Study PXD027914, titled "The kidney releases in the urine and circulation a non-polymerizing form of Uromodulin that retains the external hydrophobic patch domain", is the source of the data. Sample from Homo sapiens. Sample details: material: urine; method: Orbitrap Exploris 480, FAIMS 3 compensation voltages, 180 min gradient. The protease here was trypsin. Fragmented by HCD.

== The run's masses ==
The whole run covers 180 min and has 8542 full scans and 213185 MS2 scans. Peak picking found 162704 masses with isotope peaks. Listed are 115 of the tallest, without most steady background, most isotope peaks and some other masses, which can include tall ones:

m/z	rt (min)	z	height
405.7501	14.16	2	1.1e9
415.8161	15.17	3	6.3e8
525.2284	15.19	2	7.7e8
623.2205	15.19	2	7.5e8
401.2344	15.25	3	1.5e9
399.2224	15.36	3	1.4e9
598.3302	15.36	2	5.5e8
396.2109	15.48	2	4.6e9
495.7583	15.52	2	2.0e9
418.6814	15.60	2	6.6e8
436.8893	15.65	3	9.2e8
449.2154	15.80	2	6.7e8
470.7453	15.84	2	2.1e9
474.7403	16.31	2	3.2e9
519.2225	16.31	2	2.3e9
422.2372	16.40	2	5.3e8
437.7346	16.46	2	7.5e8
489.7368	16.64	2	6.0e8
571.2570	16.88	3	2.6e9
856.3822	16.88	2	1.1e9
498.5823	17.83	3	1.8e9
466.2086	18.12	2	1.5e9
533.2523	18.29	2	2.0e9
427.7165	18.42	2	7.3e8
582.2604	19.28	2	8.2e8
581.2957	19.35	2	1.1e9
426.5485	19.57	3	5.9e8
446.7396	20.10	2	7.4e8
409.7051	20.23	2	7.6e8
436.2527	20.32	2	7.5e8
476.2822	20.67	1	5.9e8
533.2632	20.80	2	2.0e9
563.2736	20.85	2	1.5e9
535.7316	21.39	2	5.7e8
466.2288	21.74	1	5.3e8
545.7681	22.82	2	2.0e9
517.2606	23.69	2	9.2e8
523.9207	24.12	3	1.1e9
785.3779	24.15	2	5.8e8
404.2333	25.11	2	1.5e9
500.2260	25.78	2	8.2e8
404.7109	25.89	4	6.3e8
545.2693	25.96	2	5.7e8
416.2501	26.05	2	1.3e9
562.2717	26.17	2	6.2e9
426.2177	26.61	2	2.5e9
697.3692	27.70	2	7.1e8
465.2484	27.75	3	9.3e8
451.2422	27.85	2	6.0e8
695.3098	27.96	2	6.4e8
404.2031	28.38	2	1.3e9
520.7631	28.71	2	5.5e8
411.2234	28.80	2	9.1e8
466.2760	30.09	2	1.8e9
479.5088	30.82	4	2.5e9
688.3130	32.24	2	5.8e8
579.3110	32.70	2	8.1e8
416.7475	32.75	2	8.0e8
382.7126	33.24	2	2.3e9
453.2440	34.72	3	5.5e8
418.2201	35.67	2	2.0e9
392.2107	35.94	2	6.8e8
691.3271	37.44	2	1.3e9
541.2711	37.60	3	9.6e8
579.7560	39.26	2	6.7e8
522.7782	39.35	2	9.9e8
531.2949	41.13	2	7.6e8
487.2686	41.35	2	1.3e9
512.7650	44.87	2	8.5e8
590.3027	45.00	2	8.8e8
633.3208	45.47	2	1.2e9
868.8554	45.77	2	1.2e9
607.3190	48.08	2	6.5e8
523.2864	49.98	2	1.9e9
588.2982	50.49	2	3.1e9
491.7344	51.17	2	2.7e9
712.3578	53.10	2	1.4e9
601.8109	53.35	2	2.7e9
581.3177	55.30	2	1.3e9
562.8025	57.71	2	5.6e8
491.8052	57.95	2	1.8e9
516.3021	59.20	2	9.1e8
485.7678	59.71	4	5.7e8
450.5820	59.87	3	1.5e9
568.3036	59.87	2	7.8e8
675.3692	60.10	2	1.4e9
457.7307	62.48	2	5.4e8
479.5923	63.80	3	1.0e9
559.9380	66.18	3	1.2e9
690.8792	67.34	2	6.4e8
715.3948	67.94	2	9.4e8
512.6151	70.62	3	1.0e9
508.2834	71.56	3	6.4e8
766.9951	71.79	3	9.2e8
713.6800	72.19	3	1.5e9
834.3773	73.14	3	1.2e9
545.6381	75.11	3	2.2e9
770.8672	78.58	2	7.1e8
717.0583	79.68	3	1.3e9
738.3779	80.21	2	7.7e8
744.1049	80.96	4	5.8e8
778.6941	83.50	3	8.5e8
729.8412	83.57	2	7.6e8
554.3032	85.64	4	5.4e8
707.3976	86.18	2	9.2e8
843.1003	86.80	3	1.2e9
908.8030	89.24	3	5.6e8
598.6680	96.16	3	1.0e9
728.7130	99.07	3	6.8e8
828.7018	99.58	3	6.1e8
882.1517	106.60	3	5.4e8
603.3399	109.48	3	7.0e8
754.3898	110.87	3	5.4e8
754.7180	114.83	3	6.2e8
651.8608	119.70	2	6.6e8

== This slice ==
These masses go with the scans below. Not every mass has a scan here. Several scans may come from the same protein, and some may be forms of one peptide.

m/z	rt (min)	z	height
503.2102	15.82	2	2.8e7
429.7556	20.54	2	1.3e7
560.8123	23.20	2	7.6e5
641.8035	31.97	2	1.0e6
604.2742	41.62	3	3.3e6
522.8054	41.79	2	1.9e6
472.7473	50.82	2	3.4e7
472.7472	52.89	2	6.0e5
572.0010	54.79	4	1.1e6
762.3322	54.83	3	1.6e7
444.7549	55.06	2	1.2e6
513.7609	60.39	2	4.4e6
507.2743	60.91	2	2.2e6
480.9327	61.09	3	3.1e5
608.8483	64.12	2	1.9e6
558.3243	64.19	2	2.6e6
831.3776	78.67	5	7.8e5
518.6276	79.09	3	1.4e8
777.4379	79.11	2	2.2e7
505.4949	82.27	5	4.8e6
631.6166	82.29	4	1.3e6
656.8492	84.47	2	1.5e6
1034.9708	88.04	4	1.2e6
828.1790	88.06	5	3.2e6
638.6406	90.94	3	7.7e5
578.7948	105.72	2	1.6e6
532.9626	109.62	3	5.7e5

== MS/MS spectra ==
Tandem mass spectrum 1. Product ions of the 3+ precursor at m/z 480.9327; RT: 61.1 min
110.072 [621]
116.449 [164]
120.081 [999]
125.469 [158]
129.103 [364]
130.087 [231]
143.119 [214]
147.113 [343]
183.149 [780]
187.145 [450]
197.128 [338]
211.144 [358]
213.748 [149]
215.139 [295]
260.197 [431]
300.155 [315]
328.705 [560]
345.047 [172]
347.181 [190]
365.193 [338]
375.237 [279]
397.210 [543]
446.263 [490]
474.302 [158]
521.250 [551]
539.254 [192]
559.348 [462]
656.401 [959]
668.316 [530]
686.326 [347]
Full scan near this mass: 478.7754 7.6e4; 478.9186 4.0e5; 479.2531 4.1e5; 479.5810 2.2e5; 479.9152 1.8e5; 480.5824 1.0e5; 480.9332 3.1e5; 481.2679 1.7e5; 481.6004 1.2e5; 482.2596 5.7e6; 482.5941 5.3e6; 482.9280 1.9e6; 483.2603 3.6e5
Peak assignments: 147.11 = y1+, 260.20 = y2+, 446.26 = y4+, 559.35 = y5+, 656.40 = y6+, 328.71 = y6++, 365.19 = b3+, 539.25 = b5+, 686.33 = b6+, 129.10 = y1-H2O+, 130.09 = y1-NH3+, 347.18 = b3-H2O+, 521.25 = b5-H2O+, 668.32 = b6-H2O+, 183.15 = int PL-CO, 197.13 = int VP, 211.14 = int PL, 300.16 = int LGE, 397.21 = int PLGE, 110.07 = imm(H), 120.08 = imm(F)
Potential peptides:
#1 NLHSSFVPLGELK, very strong, 99%

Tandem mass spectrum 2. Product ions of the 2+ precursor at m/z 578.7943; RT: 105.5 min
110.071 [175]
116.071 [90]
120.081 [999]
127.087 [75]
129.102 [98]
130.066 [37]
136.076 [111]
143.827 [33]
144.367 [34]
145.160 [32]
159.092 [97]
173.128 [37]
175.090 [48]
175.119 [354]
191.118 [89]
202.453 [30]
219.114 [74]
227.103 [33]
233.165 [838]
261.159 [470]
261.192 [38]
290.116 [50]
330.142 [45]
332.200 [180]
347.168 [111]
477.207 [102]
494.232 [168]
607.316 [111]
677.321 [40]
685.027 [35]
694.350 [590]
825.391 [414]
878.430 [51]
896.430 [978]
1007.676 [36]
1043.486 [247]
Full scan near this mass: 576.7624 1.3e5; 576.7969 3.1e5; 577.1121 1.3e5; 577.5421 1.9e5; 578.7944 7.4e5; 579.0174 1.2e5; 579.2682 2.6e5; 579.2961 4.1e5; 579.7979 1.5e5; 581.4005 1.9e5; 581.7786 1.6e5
Peak assignments: 175.12 = y1+, 347.17 = y3+, 494.23 = y4+, 607.32 = y5+, 694.35 = y6+, 825.39 = y7+, 896.43 = y8+, 1043.49 = y9+, 261.16 = b2+, 332.20 = b3+, 330.14 = y3-NH3+, 477.21 = y4-NH3+, 677.32 = y6-NH3+, 878.43 = y8-H2O+, 233.17 = a2+, 191.12 = int FA-CO, 219.11 = int FA, 290.12 = int AMS, 120.08 = imm(F)
Potential peptides:
#1 LFAMSLFGDR, very strong, 99%

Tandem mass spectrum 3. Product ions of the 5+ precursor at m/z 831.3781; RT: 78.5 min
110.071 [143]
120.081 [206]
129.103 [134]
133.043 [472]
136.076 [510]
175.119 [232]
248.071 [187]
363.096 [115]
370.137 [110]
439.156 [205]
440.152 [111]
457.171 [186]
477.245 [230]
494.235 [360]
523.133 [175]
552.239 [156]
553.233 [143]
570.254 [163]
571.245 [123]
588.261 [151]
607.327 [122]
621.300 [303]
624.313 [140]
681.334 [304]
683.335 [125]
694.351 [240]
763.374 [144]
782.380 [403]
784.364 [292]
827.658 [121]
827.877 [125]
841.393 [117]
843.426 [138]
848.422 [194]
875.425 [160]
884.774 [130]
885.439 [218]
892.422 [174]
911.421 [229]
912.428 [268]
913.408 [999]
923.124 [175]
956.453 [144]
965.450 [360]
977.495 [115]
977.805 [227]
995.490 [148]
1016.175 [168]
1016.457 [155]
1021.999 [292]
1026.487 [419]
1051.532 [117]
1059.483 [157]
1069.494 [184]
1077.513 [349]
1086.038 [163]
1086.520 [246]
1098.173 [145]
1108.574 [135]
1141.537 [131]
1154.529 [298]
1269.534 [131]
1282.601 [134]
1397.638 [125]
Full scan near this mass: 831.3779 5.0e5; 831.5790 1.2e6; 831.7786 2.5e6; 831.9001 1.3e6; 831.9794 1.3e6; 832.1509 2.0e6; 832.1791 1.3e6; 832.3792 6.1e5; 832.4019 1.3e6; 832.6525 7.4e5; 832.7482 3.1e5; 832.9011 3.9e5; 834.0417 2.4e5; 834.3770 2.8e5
Compared with scan 2, the neutral mass is about 2996.28 Da heavier. Recurring here: scan 2's y1+, y4+, y5+ and y6+.
Peak assignments: 175.12 = y1+, 494.24 = y4+, 607.33 = y5+, 694.35 = y6+, 841.39 = y7+, 912.43 = y8+, 1059.48 = y9+, 875.43 = y15++, 1051.53 = y18++, 884.77 = y24+++, 923.12 = y25+++, 1098.17 = y29+++, 588.26 = b6+, 843.43 = y15-CH4SO++, 370.14 = b4-H2O+, 457.17 = b5-H2O+, 570.25 = b6-H2O+, 571.25 = b6-NH3+, 683.34 = b7-H2O+, 363.10 = int SC(+57.02)D, 523.13 = int C(+57.02)SC(+57.02)D, 110.07 = imm(H), 120.08 = imm(F), 133.04 = imm(C(cam)), 136.08 = imm(Y)
Potential peptides:
#1 EGSNSLIC(+57.02)SC(+57.02)DYDGGSVHISKHPTQHNLFAM(+15.99)SLFGDR, strong, 90%

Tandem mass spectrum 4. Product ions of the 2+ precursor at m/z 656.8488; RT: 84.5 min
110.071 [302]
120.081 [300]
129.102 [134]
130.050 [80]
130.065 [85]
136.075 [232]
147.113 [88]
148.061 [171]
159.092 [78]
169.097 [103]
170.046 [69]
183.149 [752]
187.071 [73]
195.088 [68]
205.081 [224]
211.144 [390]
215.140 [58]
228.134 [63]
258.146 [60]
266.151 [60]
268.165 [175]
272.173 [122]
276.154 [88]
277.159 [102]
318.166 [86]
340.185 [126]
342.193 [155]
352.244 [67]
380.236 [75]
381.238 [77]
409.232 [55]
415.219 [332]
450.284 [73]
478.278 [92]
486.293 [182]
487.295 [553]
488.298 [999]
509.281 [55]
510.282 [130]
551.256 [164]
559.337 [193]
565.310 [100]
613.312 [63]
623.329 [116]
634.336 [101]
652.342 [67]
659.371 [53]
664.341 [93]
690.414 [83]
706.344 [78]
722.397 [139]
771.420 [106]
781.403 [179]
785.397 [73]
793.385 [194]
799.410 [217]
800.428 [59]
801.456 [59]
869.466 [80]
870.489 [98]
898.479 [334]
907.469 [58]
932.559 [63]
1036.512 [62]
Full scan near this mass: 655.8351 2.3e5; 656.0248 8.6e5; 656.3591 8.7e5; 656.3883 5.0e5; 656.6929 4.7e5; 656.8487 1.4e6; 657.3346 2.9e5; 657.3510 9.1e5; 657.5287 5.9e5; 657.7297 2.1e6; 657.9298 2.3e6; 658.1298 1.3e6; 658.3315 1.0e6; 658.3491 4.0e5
Peak assignments: 148.06 = y1+, 205.08 = y2+, 318.17 = y3+, 415.22 = y4+, 228.13 = b2+, 478.28 = b4+, 565.31 = b5+, 652.34 = b6+, 799.41 = b7+, 898.48 = b8+, 130.05 = y1-H2O+, 187.07 = y2-H2O+, 634.34 = b6-H2O+, 781.40 = b7-H2O+, 450.28 = a4+, 771.42 = a7+, 870.49 = a8+, 268.17 = int PLG, 110.07 = imm(H), 120.08 = imm(F)
Potential peptides:
#1 INLHSSFVPLGE, very strong, 99%

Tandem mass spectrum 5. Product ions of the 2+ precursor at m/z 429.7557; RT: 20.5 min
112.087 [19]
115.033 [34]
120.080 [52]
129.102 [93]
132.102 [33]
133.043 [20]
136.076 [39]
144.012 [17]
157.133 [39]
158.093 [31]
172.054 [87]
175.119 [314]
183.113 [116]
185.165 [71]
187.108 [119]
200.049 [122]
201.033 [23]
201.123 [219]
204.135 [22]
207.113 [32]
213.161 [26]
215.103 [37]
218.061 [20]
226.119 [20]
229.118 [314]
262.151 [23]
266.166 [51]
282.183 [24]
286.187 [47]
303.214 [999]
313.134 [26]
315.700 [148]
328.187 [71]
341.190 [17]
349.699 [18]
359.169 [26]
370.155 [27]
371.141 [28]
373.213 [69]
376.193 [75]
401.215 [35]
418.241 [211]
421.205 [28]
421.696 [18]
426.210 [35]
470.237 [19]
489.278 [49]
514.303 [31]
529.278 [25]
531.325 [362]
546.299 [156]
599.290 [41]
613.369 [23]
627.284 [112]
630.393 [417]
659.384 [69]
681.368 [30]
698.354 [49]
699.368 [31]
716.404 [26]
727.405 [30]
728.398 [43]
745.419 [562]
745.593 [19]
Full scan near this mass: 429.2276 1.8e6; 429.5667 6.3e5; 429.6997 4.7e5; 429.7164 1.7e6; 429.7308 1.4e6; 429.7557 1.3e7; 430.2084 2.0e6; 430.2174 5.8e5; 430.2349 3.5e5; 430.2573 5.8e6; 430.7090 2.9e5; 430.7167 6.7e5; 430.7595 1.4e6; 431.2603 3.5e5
Peak assignments: 175.12 = y1+, 303.21 = y2+, 418.24 = y3+, 531.33 = y4+, 266.17 = y4++, 630.39 = y5+, 315.70 = y5++, 745.42 = y6+, 373.21 = y6++, 229.12 = b2+, 328.19 = b3+, 158.09 = y1-NH3+, 286.19 = y2-NH3+, 401.22 = y3-NH3+, 514.30 = y4-NH3+, 613.37 = y5-NH3+, 727.41 = y6-H2O+, 728.40 = y6-NH3+, 201.12 = a2+, 185.17 = int VL-CO, 187.11 = int DV-CO, 213.16 = int VL, 215.10 = int DV, 112.09 = imm(R-NH3)
Potential peptides:
#1 LDVLDKR, very strong, 99%

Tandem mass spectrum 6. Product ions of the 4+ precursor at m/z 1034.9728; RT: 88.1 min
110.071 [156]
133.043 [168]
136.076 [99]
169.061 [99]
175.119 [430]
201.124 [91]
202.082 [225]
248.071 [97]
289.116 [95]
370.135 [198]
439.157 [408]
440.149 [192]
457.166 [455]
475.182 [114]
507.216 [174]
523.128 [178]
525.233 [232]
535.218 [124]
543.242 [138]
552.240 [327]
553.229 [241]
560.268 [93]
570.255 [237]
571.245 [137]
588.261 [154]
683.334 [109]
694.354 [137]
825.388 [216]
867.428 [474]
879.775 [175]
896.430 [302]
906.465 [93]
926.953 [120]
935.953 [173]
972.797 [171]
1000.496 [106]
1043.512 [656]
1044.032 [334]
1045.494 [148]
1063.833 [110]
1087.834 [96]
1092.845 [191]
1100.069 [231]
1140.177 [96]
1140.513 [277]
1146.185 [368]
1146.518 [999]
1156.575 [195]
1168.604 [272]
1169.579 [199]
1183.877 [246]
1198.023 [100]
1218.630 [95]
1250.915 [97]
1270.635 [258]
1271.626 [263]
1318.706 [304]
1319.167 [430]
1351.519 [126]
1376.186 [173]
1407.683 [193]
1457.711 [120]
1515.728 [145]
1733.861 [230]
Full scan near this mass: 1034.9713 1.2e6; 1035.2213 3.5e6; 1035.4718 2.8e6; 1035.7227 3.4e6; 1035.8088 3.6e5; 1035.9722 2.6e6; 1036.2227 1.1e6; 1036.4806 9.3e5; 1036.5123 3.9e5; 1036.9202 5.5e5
Relative to scan 3, this peptide measures about 15.99 Da lighter. The peaks in common include scan 3's b6+, y1+ and y6+. Shifted by that mass, divided by the ion's charge: scan 3's y7+ to 825.39, y8+ to 896.43, y9+ to 1043.51, y15++ to 867.43, y29+++ to 1092.85.
Peak assignments: 175.12 = y1+, 694.35 = y6+, 825.39 = y7+, 896.43 = y8+, 1043.51 = y9+, 1156.58 = y10+, 1270.64 = y11+, 1407.68 = y12+, 1733.86 = y15+, 867.43 = y15++, 935.95 = y16++, 1100.07 = y19++, 1168.60 = y20++, 1376.19 = y25++, 1457.71 = y26++, 1063.83 = y28+++, 1092.85 = y29+++, 1146.19 = y30+++, 1183.88 = y31+++, 475.18 = b5+, 588.26 = b6+, 926.95 = y16-H2O++, 169.06 = b2-H2O+, 370.14 = b4-H2O+, 457.17 = b5-H2O+, 570.26 = b6-H2O+, 571.25 = b6-NH3+, 683.33 = b7-H2O+, 560.27 = a6+, 201.12 = int SL, 202.08 = int SN, 248.07 = int C(+57.02)S, 289.12 = int SNS, 523.13 = int C(+57.02)SC(+57.02)D, 110.07 = imm(H), 133.04 = imm(C(cam)), 136.08 = imm(Y), 1146.52 = y30+++ M+1
Potential peptides:
#1 EGSNSLIC(+57.02)SC(+57.02)DYDGGSVHISKHPTQHNLFAMSLFGDR, very strong, 99%

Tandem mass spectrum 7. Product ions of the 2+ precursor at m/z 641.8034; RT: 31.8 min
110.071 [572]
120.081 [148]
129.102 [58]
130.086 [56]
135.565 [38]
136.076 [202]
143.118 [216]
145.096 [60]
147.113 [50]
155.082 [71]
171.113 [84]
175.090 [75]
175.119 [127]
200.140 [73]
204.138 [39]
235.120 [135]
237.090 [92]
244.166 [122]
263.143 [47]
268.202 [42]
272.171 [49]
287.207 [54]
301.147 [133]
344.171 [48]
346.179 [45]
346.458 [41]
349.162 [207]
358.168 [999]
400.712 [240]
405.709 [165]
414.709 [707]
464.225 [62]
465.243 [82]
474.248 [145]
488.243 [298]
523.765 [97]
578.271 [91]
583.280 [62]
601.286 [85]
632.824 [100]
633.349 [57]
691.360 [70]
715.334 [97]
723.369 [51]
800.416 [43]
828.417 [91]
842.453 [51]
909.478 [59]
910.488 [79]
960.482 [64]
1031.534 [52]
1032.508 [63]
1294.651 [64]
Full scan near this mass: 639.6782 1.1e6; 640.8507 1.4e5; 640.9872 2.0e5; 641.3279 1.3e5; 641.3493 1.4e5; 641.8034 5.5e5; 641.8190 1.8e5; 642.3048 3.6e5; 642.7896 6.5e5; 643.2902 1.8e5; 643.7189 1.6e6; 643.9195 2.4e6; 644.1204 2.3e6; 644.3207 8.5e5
Peak assignments: 237.09 = y2+, 235.12 = b2+, 464.23 = b4+, 601.29 = b5+, 301.15 = b5++, 715.33 = b6+, 358.17 = b6++, 828.42 = b7+, 414.71 = b7++, 488.24 = b8++, 523.77 = b9++, 583.28 = b5-H2O+, 349.16 = b6-H2O++, 405.71 = b7-H2O++, 800.42 = a7+, 578.27 = int PTQHN, 110.07 = imm(H), 120.08 = imm(F)
Potential peptides:
#1 HPTQHNLFAMS, very strong, 99%

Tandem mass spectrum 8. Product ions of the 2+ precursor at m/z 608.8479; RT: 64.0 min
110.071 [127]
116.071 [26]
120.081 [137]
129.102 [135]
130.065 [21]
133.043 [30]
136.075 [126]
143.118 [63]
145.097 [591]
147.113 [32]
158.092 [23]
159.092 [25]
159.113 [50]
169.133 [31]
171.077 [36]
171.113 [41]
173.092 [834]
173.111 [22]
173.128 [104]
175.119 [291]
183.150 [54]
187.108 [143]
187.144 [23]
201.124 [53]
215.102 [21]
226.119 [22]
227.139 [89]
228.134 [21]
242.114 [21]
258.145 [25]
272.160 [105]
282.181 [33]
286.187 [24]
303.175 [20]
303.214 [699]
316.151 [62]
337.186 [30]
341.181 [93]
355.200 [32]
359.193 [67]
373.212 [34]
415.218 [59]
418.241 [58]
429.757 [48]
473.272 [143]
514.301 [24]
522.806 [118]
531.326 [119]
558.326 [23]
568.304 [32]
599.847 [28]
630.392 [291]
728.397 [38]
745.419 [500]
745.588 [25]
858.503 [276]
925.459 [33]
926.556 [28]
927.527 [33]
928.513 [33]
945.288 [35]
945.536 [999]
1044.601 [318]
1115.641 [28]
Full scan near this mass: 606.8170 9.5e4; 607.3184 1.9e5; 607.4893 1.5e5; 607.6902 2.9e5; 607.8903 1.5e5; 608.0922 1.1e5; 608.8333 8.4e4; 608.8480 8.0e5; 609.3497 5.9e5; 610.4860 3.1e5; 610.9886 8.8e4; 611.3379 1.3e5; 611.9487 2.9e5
Against scan 5, the neutral mass is about 358.18 Da heavier. The peaks in common include that scan's y1+, y2+, y3+, y4+, y5+, y6+ and y6++.
Peak assignments: 175.12 = y1+, 303.21 = y2+, 418.24 = y3+, 531.33 = y4+, 630.39 = y5+, 745.42 = y6+, 373.21 = y6++, 858.50 = y7+, 429.76 = y7++, 945.54 = y8+, 473.27 = y8++, 1044.60 = y9+, 522.81 = y9++, 1115.64 = y10+, 558.33 = y10++, 173.09 = b2+, 272.16 = b3+, 359.19 = b4+, 158.09 = y1-NH3+, 286.19 = y2-NH3+, 514.30 = y4-NH3+, 728.40 = y6-NH3+, 927.53 = y8-H2O+, 928.51 = y8-NH3+, 341.18 = b4-H2O+, 145.10 = a2+, 599.85 = precursor-H2O++, 143.12 = int AV-CO, 159.11 = int VS-CO, 171.11 = int AV, 173.13 = int SL-CO, 187.11 = int VS, 201.12 = int SL, 215.10 = int DV, 258.15 = int AVS, 316.15 = int SLD, 415.22 = int VSLD
Potential peptides:
#1 TAVSLDVLDKR, very strong, 99%

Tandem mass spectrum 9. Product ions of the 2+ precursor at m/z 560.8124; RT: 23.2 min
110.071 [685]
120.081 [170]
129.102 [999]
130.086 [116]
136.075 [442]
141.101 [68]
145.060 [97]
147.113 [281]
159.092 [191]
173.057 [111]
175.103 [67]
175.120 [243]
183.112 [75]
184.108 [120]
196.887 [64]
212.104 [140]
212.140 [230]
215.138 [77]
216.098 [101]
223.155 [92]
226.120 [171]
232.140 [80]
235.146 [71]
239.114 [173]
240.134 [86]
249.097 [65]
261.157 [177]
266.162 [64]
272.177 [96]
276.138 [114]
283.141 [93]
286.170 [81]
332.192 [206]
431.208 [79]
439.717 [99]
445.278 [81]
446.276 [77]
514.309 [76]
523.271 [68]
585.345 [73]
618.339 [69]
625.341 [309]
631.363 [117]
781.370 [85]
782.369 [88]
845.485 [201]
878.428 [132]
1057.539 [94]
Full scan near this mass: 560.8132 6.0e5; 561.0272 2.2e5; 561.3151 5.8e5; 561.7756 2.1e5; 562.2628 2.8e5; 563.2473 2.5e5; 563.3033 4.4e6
Peak assignments: 147.11 = y1+, 261.16 = y2+, 332.19 = y3+, 445.28 = y4+, 631.36 = y5+, 845.49 = y7+, 276.14 = b2+, 129.10 = y1-H2O+, 130.09 = y1-NH3+, 212.14 = b2-CH4SO+, 159.09 = imm(W)
Potential peptides:
#1 M(+15.99)KTIWIANK, very strong, 99%

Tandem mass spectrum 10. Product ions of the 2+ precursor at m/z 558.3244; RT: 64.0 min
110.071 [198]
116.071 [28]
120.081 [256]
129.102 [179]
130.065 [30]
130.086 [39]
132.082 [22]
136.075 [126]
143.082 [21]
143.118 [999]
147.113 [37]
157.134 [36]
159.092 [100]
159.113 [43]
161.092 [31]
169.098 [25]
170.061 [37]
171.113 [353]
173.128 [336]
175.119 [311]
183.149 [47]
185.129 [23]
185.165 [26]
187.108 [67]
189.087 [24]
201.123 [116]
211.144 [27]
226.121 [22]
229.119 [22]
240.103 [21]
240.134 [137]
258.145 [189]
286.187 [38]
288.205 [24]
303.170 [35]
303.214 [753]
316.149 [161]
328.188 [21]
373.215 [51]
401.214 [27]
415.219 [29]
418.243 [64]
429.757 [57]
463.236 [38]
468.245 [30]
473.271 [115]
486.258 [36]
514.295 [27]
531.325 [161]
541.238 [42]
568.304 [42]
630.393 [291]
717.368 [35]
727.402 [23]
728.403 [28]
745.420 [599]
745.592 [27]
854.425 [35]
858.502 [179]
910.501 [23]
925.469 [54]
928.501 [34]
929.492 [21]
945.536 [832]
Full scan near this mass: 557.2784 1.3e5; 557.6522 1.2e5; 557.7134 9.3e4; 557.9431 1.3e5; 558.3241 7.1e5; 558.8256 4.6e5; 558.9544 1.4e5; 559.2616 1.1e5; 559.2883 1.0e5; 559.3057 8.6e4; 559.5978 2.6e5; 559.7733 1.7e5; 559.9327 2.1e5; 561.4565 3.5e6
Against scan 8, the neutral mass is about 101.05 Da lighter. Shared peaks include scan 8's y4+, y5+, y6+, y6++, y7+, y7++, y8+ and y8++. Moved by the same mass: that scan's b3+ to 171.11 (b2+ here), b4+ to 258.15 (b3+ here).
Peak assignments: 175.12 = y1+, 303.21 = y2+, 418.24 = y3+, 531.33 = y4+, 630.39 = y5+, 745.42 = y6+, 373.22 = y6++, 858.50 = y7+, 429.76 = y7++, 945.54 = y8+, 473.27 = y8++, 171.11 = b2+, 258.15 = b3+, 486.26 = b5+, 286.19 = y2-NH3+, 401.21 = y3-NH3+, 514.30 = y4-NH3+, 727.40 = y6-H2O+, 928.50 = y8-NH3+, 240.13 = b3-H2O+, 468.25 = b5-H2O+, 143.12 = a2+, 159.11 = int VS-CO, 169.10 = int VS-H2O, 173.13 = int SL-CO, 187.11 = int VS, 201.12 = int SL, 229.12 = int LD, 316.15 = int SLD, 328.19 = int LDV, 415.22 = int VSLD
Potential peptides:
#1 AVSLDVLDKR, very strong, 99%

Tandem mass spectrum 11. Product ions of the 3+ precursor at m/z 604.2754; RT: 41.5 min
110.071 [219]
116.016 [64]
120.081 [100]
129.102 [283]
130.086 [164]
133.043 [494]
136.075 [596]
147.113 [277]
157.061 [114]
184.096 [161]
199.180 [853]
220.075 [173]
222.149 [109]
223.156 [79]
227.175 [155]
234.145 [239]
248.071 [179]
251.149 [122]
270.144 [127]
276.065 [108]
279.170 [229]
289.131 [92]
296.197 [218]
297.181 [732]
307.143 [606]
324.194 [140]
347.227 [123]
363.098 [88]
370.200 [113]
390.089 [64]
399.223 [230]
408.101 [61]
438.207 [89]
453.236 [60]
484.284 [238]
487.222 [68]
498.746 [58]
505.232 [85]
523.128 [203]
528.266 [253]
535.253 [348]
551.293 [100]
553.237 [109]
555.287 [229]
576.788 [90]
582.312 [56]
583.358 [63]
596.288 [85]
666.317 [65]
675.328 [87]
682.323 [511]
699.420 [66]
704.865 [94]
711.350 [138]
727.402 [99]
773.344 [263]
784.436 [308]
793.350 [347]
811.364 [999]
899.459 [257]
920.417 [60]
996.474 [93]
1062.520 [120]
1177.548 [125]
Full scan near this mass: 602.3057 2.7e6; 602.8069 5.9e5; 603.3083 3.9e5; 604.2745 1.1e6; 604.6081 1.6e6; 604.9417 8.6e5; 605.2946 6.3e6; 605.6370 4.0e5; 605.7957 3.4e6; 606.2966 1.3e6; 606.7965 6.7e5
Peak assignments: 147.11 = y1+, 234.15 = y2+, 347.23 = y3+, 484.28 = y4+, 583.36 = y5+, 727.40 = y7+, 784.44 = y8+, 899.46 = y9+, 1062.52 = y10+, 1177.55 = y11+, 227.18 = b2+, 129.10 = y1-H2O+, 130.09 = y1-NH3+, 199.18 = a2+, 363.10 = int SC(+57.02)D, 390.09 = int C(+57.02)SC(+57.02)-H2O, 408.10 = int C(+57.02)SC(+57.02), 523.13 = int C(+57.02)SC(+57.02)D, 110.07 = imm(H), 133.04 = imm(C(cam)), 136.08 = imm(Y)
Potential peptides:
#1 LIC(+57.02)SC(+57.02)DYDGGSVHISK, very strong, 99%

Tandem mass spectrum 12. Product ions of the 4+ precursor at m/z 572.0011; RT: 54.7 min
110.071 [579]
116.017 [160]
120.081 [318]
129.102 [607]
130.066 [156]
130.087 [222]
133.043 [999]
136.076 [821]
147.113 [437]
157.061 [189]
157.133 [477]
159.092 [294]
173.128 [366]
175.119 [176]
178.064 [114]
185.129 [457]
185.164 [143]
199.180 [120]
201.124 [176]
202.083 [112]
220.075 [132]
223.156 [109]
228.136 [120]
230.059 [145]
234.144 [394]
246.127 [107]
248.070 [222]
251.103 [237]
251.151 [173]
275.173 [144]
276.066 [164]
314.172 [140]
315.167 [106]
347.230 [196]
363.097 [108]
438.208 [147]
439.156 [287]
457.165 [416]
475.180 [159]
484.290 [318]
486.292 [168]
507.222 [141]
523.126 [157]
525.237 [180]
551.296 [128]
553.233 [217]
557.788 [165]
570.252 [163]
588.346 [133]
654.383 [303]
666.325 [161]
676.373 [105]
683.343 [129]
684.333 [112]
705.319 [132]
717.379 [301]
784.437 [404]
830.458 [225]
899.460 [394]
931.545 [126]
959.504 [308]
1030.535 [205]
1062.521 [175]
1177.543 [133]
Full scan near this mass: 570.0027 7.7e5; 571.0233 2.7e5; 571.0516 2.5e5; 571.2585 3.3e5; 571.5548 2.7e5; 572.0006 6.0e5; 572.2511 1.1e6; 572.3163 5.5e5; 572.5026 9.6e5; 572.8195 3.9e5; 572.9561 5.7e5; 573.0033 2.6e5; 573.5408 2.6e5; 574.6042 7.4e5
Relative to scan 11, this peptide measures about 474.17 Da heavier. The peaks in common include that scan's y1+, y2+, y3+, y4+, y8+, y9+, y10+ and y11+.
Peak assignments: 147.11 = y1+, 234.14 = y2+, 347.23 = y3+, 484.29 = y4+, 784.44 = y8+, 899.46 = y9+, 1062.52 = y10+, 1177.54 = y11+, 475.18 = b5+, 129.10 = y1-H2O+, 130.09 = y1-NH3+, 457.17 = b5-H2O+, 570.25 = b6-H2O+, 683.34 = b7-H2O+, 202.08 = int GGS, 315.17 = int NSL, 363.10 = int SC(+57.02)D, 523.13 = int C(+57.02)SC(+57.02)D, 110.07 = imm(H), 133.04 = imm(C(cam)), 136.08 = imm(Y)
Potential peptides:
#1 EGSNSLIC(+57.02)SC(+57.02)DYDGGSVHISK, strong, 90%

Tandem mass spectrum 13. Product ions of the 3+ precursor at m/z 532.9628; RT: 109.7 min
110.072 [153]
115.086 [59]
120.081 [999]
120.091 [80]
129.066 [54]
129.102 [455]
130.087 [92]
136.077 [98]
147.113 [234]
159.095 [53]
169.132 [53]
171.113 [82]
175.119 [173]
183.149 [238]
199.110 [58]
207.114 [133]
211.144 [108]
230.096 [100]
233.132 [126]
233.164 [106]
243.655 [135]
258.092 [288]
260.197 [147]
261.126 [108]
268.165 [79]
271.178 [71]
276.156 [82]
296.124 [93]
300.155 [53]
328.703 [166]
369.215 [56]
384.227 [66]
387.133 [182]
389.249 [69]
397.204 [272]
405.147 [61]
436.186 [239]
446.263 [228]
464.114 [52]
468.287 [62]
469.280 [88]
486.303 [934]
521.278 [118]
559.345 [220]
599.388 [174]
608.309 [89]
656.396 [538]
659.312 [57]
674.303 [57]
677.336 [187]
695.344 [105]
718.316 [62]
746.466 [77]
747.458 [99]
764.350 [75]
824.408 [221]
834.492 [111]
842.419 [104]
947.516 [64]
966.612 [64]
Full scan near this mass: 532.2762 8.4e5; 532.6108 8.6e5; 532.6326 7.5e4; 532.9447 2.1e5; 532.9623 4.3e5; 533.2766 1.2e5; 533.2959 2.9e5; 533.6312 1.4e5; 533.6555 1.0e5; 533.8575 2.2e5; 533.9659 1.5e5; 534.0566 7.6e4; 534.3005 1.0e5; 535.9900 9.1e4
Relative to scan 1, this peptide measures about 156.09 Da heavier. The peaks in common include that scan's y1+, y2+, y4+, y5+, y6+ and y6++. Shifted by that mass: that scan's b3+ to 521.28 (b4+ here), b5+ to 695.34 (b6+ here), b6+ to 842.42 (b7+ here).
Peak assignments: 147.11 = y1+, 260.20 = y2+, 446.26 = y4+, 559.35 = y5+, 656.40 = y6+, 328.70 = y6++, 384.23 = b3+, 521.28 = b4+, 608.31 = b5+, 695.34 = b6+, 842.42 = b7+, 130.09 = y1-NH3+, 677.34 = b6-H2O+, 824.41 = b7-H2O+, 129.10 = a1+, 171.11 = int LG, 183.15 = int PL-CO, 211.14 = int PL, 268.17 = int PLG, 300.16 = int LGE, 110.07 = imm(H), 120.08 = imm(F)
Potential peptides:
#1 (+43.01)-INLHSSFVPLGELK, strong, 85%

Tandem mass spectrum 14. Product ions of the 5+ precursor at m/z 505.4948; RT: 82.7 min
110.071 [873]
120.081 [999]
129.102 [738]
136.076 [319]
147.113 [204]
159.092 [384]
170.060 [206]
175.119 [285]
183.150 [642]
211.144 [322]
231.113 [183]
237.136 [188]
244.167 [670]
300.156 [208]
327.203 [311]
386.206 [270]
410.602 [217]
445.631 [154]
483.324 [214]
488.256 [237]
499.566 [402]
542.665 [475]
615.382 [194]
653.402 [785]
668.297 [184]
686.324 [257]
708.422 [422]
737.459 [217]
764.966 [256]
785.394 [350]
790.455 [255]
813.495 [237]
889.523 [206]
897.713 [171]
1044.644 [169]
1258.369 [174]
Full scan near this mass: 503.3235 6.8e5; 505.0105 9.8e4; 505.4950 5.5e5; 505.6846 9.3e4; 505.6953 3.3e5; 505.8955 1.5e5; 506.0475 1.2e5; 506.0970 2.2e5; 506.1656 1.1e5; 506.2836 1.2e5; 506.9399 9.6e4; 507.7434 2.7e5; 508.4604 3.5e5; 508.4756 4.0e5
Peak assignments: 147.11 = y1+, 244.17 = y2+, 653.40 = y6+, 327.20 = y6++, 790.46 = y7+, 889.52 = y8+, 615.38 = y11++, 410.60 = y11+++, 708.42 = y13++, 764.97 = y14++, 813.50 = y15++, 542.67 = y15+++, 129.10 = y1-H2O+, 183.15 = int PL-CO, 211.14 = int PL, 237.14 = int VH, 300.16 = int LGE, 110.07 = imm(H), 120.08 = imm(F)
Potential peptides:
#1 INLHSSFVPLGELKVVHPLAQPK, strong, 90%

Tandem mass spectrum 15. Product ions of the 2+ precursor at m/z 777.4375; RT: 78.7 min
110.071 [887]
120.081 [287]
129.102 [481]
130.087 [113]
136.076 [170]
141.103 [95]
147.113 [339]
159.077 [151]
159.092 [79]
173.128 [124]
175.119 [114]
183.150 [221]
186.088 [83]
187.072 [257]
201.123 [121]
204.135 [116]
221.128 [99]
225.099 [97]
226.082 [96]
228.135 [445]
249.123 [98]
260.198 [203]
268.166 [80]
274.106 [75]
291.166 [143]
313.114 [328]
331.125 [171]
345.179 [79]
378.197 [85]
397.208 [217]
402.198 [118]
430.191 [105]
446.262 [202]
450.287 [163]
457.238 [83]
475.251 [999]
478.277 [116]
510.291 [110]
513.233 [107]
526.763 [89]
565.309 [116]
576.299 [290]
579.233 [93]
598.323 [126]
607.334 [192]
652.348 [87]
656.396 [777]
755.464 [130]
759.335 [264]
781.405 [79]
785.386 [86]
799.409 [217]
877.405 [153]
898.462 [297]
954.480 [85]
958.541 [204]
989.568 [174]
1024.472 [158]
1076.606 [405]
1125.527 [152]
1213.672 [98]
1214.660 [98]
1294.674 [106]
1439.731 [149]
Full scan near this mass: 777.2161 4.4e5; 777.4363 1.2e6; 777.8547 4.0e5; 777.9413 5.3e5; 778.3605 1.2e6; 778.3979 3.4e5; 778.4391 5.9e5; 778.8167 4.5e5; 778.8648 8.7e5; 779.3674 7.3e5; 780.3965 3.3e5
Against scan 13, the neutral mass is about 43.01 Da lighter. Recurring here: that scan's y1+, y2+, y4+ and y6+. Moved by the same mass: scan 13's b4+ to 478.28, b5+ to 565.31, b6+ to 652.35, b7+ to 799.41.
Peak assignments: 147.11 = y1+, 260.20 = y2+, 446.26 = y4+, 656.40 = y6+, 755.46 = y7+, 989.57 = y9+, 1076.61 = y10+, 1213.67 = y11+, 607.33 = y11++, 228.14 = b2+, 478.28 = b4+, 565.31 = b5+, 652.35 = b6+, 799.41 = b7+, 898.46 = b8+, 1294.67 = b12+, 129.10 = y1-H2O+, 130.09 = y1-NH3+, 598.32 = y11-H2O++, 781.41 = b7-H2O+, 159.08 = int GE-CO, 187.07 = int GE, 225.10 = int HS, 268.17 = int PLG, 397.21 = int PLGE, 510.29 = int PLGEL, 110.07 = imm(H), 120.08 = imm(F)
Potential peptides:
#1 INLHSSFVPLGELK, very strong, 99%

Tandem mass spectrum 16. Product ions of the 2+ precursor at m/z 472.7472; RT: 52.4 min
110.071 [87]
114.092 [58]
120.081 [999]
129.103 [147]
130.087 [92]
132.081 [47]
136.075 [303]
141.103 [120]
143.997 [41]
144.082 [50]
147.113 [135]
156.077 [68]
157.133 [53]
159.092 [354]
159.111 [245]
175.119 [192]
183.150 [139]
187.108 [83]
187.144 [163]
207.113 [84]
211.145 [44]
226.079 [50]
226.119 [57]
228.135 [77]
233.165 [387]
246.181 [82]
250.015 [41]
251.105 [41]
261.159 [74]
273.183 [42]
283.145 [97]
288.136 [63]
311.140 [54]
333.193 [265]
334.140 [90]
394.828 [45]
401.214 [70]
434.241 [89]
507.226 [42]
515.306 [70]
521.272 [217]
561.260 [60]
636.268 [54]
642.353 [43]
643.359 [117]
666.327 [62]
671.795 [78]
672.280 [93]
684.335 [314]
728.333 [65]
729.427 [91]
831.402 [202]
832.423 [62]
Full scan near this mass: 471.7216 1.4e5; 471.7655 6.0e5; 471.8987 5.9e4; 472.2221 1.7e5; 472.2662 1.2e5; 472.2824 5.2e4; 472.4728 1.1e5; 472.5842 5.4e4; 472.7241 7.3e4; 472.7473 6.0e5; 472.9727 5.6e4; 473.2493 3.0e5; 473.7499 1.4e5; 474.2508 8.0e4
Peak assignments: 147.11 = y1+, 333.19 = y2+, 434.24 = y3+, 521.27 = y4+, 684.34 = y5+, 831.40 = y6+, 261.16 = b2+, 129.10 = y1-H2O+, 130.09 = y1-NH3+, 666.33 = y5-H2O+, 233.17 = a2+, 251.11 = int YS, 283.15 = int FY-CO, 288.14 = int TW, 311.14 = int FY, 120.08 = imm(F), 136.08 = imm(Y), 159.09 = imm(W)
Potential peptides:
#1 IFYSTWK, very strong, 99%

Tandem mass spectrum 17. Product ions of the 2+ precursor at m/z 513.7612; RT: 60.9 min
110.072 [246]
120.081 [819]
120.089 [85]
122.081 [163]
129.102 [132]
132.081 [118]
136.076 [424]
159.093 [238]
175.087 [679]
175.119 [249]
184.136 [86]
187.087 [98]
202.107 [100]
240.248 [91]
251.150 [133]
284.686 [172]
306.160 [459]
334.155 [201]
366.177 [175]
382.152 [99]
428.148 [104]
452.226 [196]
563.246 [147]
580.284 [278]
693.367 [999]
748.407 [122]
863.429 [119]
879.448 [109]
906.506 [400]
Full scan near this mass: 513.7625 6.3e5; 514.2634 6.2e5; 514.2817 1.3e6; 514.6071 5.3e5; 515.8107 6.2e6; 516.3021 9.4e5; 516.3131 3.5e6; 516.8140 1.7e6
Peak assignments: 175.12 = y1+, 452.23 = y3+, 580.28 = y4+, 693.37 = y5+, 879.45 = y6+, 334.16 = b2+, 306.16 = a2+, 120.08 = imm(F), 136.08 = imm(Y), 159.09 = imm(W)
Potential peptides:
#1 FWIQYNR, very strong, 99%

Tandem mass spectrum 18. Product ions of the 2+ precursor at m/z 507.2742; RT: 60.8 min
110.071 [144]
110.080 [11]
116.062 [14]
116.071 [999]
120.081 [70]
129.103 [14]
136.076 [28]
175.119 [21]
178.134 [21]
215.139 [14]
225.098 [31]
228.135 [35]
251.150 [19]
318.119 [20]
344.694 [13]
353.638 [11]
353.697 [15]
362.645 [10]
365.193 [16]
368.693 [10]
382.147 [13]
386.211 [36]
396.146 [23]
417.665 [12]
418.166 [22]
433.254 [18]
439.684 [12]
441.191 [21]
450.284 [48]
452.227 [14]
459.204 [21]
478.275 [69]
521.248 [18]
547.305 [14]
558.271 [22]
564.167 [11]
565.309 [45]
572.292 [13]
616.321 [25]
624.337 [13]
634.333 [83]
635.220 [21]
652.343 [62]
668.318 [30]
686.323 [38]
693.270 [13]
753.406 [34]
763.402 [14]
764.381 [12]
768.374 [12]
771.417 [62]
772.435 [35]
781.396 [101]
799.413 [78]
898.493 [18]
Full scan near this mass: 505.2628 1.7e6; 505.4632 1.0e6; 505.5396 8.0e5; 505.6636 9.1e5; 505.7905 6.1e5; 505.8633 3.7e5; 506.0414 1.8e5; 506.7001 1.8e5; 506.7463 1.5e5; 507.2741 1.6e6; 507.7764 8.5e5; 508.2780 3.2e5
Against scan 4, this peptide measures about 299.15 Da lighter. Recurring here: that scan's b2+, b4+, b5+, b6+ and b7+. Shifted by that mass: that scan's y4+ to 116.07 (y1+ here).
Peak assignments: 116.07 = y1+, 215.14 = y2+, 228.14 = b2+, 478.28 = b4+, 565.31 = b5+, 652.34 = b6+, 799.41 = b7+, 547.31 = b5-H2O+, 634.33 = b6-H2O+, 781.40 = b7-H2O+, 450.28 = a4+, 771.42 = a7+, 225.10 = int HS, 251.15 = int LH, 365.19 = int NLH, 452.23 = int NLHS, 110.07 = imm(H), 120.08 = imm(F)
Potential peptides:
#1 INLHSSFVP, very strong, 98%

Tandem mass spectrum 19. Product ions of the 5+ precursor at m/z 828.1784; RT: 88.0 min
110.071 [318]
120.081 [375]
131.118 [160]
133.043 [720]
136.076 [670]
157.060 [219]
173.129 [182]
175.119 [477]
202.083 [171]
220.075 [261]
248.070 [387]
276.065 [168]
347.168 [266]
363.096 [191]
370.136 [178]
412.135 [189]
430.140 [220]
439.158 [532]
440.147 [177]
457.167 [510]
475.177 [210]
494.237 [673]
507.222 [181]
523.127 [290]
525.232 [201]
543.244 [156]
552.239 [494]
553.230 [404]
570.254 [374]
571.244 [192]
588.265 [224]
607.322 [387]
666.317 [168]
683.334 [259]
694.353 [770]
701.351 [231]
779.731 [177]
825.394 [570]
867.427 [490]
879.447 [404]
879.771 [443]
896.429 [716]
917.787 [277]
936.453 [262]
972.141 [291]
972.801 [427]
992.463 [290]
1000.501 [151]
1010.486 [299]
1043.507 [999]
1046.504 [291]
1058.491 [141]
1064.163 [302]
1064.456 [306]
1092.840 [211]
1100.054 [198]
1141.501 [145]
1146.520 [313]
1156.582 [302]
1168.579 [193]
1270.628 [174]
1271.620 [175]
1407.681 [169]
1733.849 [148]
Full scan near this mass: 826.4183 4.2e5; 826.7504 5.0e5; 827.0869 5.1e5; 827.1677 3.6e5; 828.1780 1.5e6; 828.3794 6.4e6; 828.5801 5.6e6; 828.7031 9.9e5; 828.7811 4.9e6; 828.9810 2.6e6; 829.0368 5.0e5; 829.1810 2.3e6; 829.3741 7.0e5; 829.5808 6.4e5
Same neutral mass as scan 6, in a different charge state and at about the same time. The peaks in common include that scan's y10+, y11+, y12+, y15+, y15++, y19++, y20++ and y29+++.
Peak assignments: 175.12 = y1+, 347.17 = y3+, 494.24 = y4+, 607.32 = y5+, 694.35 = y6+, 825.39 = y7+, 896.43 = y8+, 1043.51 = y9+, 1156.58 = y10+, 1270.63 = y11+, 1407.68 = y12+, 1733.85 = y15+, 867.43 = y15++, 1100.05 = y19++, 1168.58 = y20++, 879.45 = y24+++, 917.79 = y25+++, 972.14 = y26+++, 1010.49 = y27+++, 1092.84 = y29+++, 475.18 = b5+, 588.27 = b6+, 701.35 = b7+, 370.14 = b4-H2O+, 457.17 = b5-H2O+, 570.25 = b6-H2O+, 571.24 = b6-NH3+, 683.33 = b7-H2O+, 202.08 = int SN, 220.08 = int C(+57.02)S-CO, 248.07 = int C(+57.02)S, 276.07 = int C(+57.02)D, 363.10 = int SC(+57.02)D, 523.13 = int C(+57.02)SC(+57.02)D, 110.07 = imm(H), 120.08 = imm(F), 133.04 = imm(C(cam)), 136.08 = imm(Y)
Potential peptides:
#1 EGSNSLIC(+57.02)SC(+57.02)DYDGGSVHISKHPTQHNLFAMSLFGDR, very strong, 99%

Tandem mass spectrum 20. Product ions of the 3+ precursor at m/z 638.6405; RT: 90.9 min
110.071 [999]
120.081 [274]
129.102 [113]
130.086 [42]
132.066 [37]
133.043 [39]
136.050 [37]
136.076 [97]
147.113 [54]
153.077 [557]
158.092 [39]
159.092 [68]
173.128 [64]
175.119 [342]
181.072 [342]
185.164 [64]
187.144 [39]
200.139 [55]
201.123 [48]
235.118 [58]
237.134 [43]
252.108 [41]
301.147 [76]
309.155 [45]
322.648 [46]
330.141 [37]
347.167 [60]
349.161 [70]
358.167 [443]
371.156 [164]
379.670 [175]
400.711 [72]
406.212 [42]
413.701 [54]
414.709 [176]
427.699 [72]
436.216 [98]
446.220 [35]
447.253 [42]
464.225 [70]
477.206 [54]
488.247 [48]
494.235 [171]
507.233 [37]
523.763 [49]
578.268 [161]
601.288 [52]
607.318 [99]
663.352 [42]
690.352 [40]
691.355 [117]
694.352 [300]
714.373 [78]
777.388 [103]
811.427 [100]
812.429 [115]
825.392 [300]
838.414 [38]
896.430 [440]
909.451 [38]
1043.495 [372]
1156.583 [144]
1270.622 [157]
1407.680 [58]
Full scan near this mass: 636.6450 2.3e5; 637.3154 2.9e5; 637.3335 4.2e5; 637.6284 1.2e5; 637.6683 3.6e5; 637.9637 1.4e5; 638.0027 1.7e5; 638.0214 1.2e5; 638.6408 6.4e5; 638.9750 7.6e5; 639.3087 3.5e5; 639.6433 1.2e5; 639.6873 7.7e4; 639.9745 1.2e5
Relative to scan 2, the neutral mass is about 757.33 Da heavier. Shared peaks include that scan's y1+, y3+, y4+, y5+, y6+, y7+, y8+ and y9+.
Peak assignments: 175.12 = y1+, 347.17 = y3+, 494.24 = y4+, 607.32 = y5+, 694.35 = y6+, 825.39 = y7+, 896.43 = y8+, 1043.50 = y9+, 1156.58 = y10+, 1270.62 = y11+, 1407.68 = y12+, 181.07 = b1+, 507.23 = b4+, 322.65 = b5++, 379.67 = b6++, 436.22 = b7++, 158.09 = y1-NH3+, 330.14 = y3-NH3+, 477.21 = y4-NH3+, 371.16 = b6-NH3++, 427.70 = b7-NH3++, 153.08 = a1+, 173.13 = int SL-CO, 201.12 = int SL, 252.11 = int HN, 464.23 = int PTQH, 578.27 = int PTQHN, 691.36 = int PTQHNL, 110.07 = imm(H), 120.08 = imm(F)
Potential peptides:
#1 (+43.01)-HPTQHNLFAMSLFGDR, moderate, 65%

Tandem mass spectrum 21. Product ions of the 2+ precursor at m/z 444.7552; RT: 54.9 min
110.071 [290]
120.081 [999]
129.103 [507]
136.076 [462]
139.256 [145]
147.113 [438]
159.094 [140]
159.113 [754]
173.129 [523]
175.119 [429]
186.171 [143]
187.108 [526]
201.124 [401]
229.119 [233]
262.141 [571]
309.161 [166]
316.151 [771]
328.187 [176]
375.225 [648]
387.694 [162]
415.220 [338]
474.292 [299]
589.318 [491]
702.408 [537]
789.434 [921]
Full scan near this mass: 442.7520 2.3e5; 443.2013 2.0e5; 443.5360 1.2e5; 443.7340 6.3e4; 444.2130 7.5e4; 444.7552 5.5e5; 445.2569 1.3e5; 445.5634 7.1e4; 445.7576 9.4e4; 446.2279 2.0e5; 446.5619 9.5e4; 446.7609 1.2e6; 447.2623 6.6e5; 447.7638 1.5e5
Peak assignments: 147.11 = y1+, 262.14 = y2+, 375.23 = y3+, 474.29 = y4+, 589.32 = y5+, 702.41 = y6+, 789.43 = y7+, 187.11 = b2+, 415.22 = b4+, 129.10 = y1-H2O+, 159.11 = a2+, 173.13 = int SL-CO, 201.12 = int SL, 229.12 = int LD, 316.15 = int SLD, 328.19 = int LDV
Potential peptides:
#1 VSLDVLDK, very strong, 99%

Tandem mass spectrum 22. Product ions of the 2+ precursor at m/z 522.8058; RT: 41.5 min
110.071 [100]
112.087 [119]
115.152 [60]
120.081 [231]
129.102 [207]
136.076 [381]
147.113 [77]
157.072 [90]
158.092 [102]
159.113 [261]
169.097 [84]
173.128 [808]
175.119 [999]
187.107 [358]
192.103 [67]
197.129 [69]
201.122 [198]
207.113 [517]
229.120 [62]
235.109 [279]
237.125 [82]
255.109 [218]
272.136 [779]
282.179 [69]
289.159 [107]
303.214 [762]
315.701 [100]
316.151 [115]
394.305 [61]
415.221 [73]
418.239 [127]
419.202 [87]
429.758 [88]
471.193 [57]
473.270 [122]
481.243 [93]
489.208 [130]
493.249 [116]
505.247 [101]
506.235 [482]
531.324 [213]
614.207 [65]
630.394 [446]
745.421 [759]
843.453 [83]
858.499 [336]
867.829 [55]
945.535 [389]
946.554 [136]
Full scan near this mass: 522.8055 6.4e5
Against scan 10, the neutral mass is about 71.04 Da lighter. The peaks in common include scan 10's y3+, y4+, y5+, y6+, y7+, y7++, y8+ and y8++. Moved by the same mass: scan 10's b3+ to 187.11 (b2+ here), b5+ to 415.22 (b4+ here).
Peak assignments: 175.12 = y1+, 303.21 = y2+, 418.24 = y3+, 531.32 = y4+, 630.39 = y5+, 315.70 = y5++, 745.42 = y6+, 858.50 = y7+, 429.76 = y7++, 945.54 = y8+, 473.27 = y8++, 187.11 = b2+, 415.22 = b4+, 158.09 = y1-NH3+, 169.10 = b2-H2O+, 282.18 = b3-H2O+, 159.11 = a2+, 173.13 = int SL-CO, 201.12 = int SL, 229.12 = int LD, 316.15 = int SLD, 112.09 = imm(R-NH3)
Potential peptides:
#1 VSLDVLDKR, very strong, 99%

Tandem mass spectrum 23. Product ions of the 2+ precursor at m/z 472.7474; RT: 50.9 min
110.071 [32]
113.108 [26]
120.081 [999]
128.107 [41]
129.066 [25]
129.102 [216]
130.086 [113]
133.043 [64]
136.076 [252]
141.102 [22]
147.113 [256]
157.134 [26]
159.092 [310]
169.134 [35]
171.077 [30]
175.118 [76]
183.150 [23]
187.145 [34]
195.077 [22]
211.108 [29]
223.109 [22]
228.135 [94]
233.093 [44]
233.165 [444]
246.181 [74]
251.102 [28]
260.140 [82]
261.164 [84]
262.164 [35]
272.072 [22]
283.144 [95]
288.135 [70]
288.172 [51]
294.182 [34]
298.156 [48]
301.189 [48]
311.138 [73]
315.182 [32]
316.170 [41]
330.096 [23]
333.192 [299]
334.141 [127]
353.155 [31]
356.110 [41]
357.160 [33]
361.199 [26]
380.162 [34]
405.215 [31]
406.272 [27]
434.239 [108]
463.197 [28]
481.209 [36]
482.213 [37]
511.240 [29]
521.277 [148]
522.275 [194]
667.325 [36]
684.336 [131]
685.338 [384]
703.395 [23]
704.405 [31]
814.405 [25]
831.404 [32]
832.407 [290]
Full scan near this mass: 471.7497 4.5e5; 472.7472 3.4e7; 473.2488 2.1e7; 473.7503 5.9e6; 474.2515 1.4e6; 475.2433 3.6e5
Same precursor as scan 16. The peaks in common include scan 16's y1+, y2+, y3+, y4+, y5+ and y6+.
Peak assignments: 147.11 = y1+, 333.19 = y2+, 434.24 = y3+, 521.28 = y4+, 684.34 = y5+, 831.40 = y6+, 129.10 = y1-H2O+, 130.09 = y1-NH3+, 315.18 = y2-H2O+, 233.17 = a2+, 223.11 = int YS-CO, 233.09 = int YS-H2O, 251.10 = int YS, 260.14 = int TW-CO, 283.14 = int FY-CO, 288.14 = int TW, 311.14 = int FY, 120.08 = imm(F), 136.08 = imm(Y), 159.09 = imm(W)
Potential peptides:
#1 IFYSTWK, very strong, 99%

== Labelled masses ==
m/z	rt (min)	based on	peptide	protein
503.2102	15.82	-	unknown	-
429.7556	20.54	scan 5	LDVLDKR	EGF
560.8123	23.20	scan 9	M(+15.99)KTIWIANK	EGF
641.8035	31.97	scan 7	HPTQHNLFAMS	EGF
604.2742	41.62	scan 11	LIC(+57.02)SC(+57.02)DYDGGSVHISK	EGF
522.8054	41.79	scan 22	VSLDVLDKR	EGF
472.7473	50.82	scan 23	IFYSTWK	EGF
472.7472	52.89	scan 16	IFYSTWK	EGF
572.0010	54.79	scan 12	EGSNSLIC(+57.02)SC(+57.02)DYDGGSVHISK	EGF
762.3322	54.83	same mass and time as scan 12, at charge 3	EGSNSLIC(+57.02)SC(+57.02)DYDGGSVHISK	EGF
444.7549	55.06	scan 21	VSLDVLDK	EGF
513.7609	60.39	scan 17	FWIQYNR	EGF
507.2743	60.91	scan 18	INLHSSFVP	EGF
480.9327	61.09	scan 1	NLHSSFVPLGELK	EGF
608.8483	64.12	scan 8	TAVSLDVLDKR	EGF
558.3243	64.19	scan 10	AVSLDVLDKR	EGF
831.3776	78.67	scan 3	EGSNSLIC(+57.02)SC(+57.02)DYDGGSVHISKHPTQHNLFAM(+15.99)SLFGDR	EGF
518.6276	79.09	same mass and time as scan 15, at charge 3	INLHSSFVPLGELK	EGF
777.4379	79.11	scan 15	INLHSSFVPLGELK	EGF
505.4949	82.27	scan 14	INLHSSFVPLGELKVVHPLAQPK	EGF
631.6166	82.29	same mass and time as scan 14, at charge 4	INLHSSFVPLGELKVVHPLAQPK	EGF
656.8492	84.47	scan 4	INLHSSFVPLGE	EGF
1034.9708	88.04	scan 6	EGSNSLIC(+57.02)SC(+57.02)DYDGGSVHISKHPTQHNLFAMSLFGDR	EGF
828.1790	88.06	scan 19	EGSNSLIC(+57.02)SC(+57.02)DYDGGSVHISKHPTQHNLFAMSLFGDR	EGF
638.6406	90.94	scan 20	(+43.01)-HPTQHNLFAMSLFGDR (uncertain)	EGF, if the peptide is right
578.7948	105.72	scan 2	LFAMSLFGDR	EGF
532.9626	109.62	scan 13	(+43.01)-INLHSSFVPLGELK	EGF

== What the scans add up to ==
- Scans 1, 2, 3, 4, 5, 6, 7, 8, 9, 10, 11, 12, 13, 14, 15, 16, 17, 18, 19, 21, 22 and 23: 18 peptides of Pro-epidermal growth factor (EGF, P01133). These scans cover residues 203-213, 215-274 and 283-305 of its 1207 residues. Scan 20 may belong here too.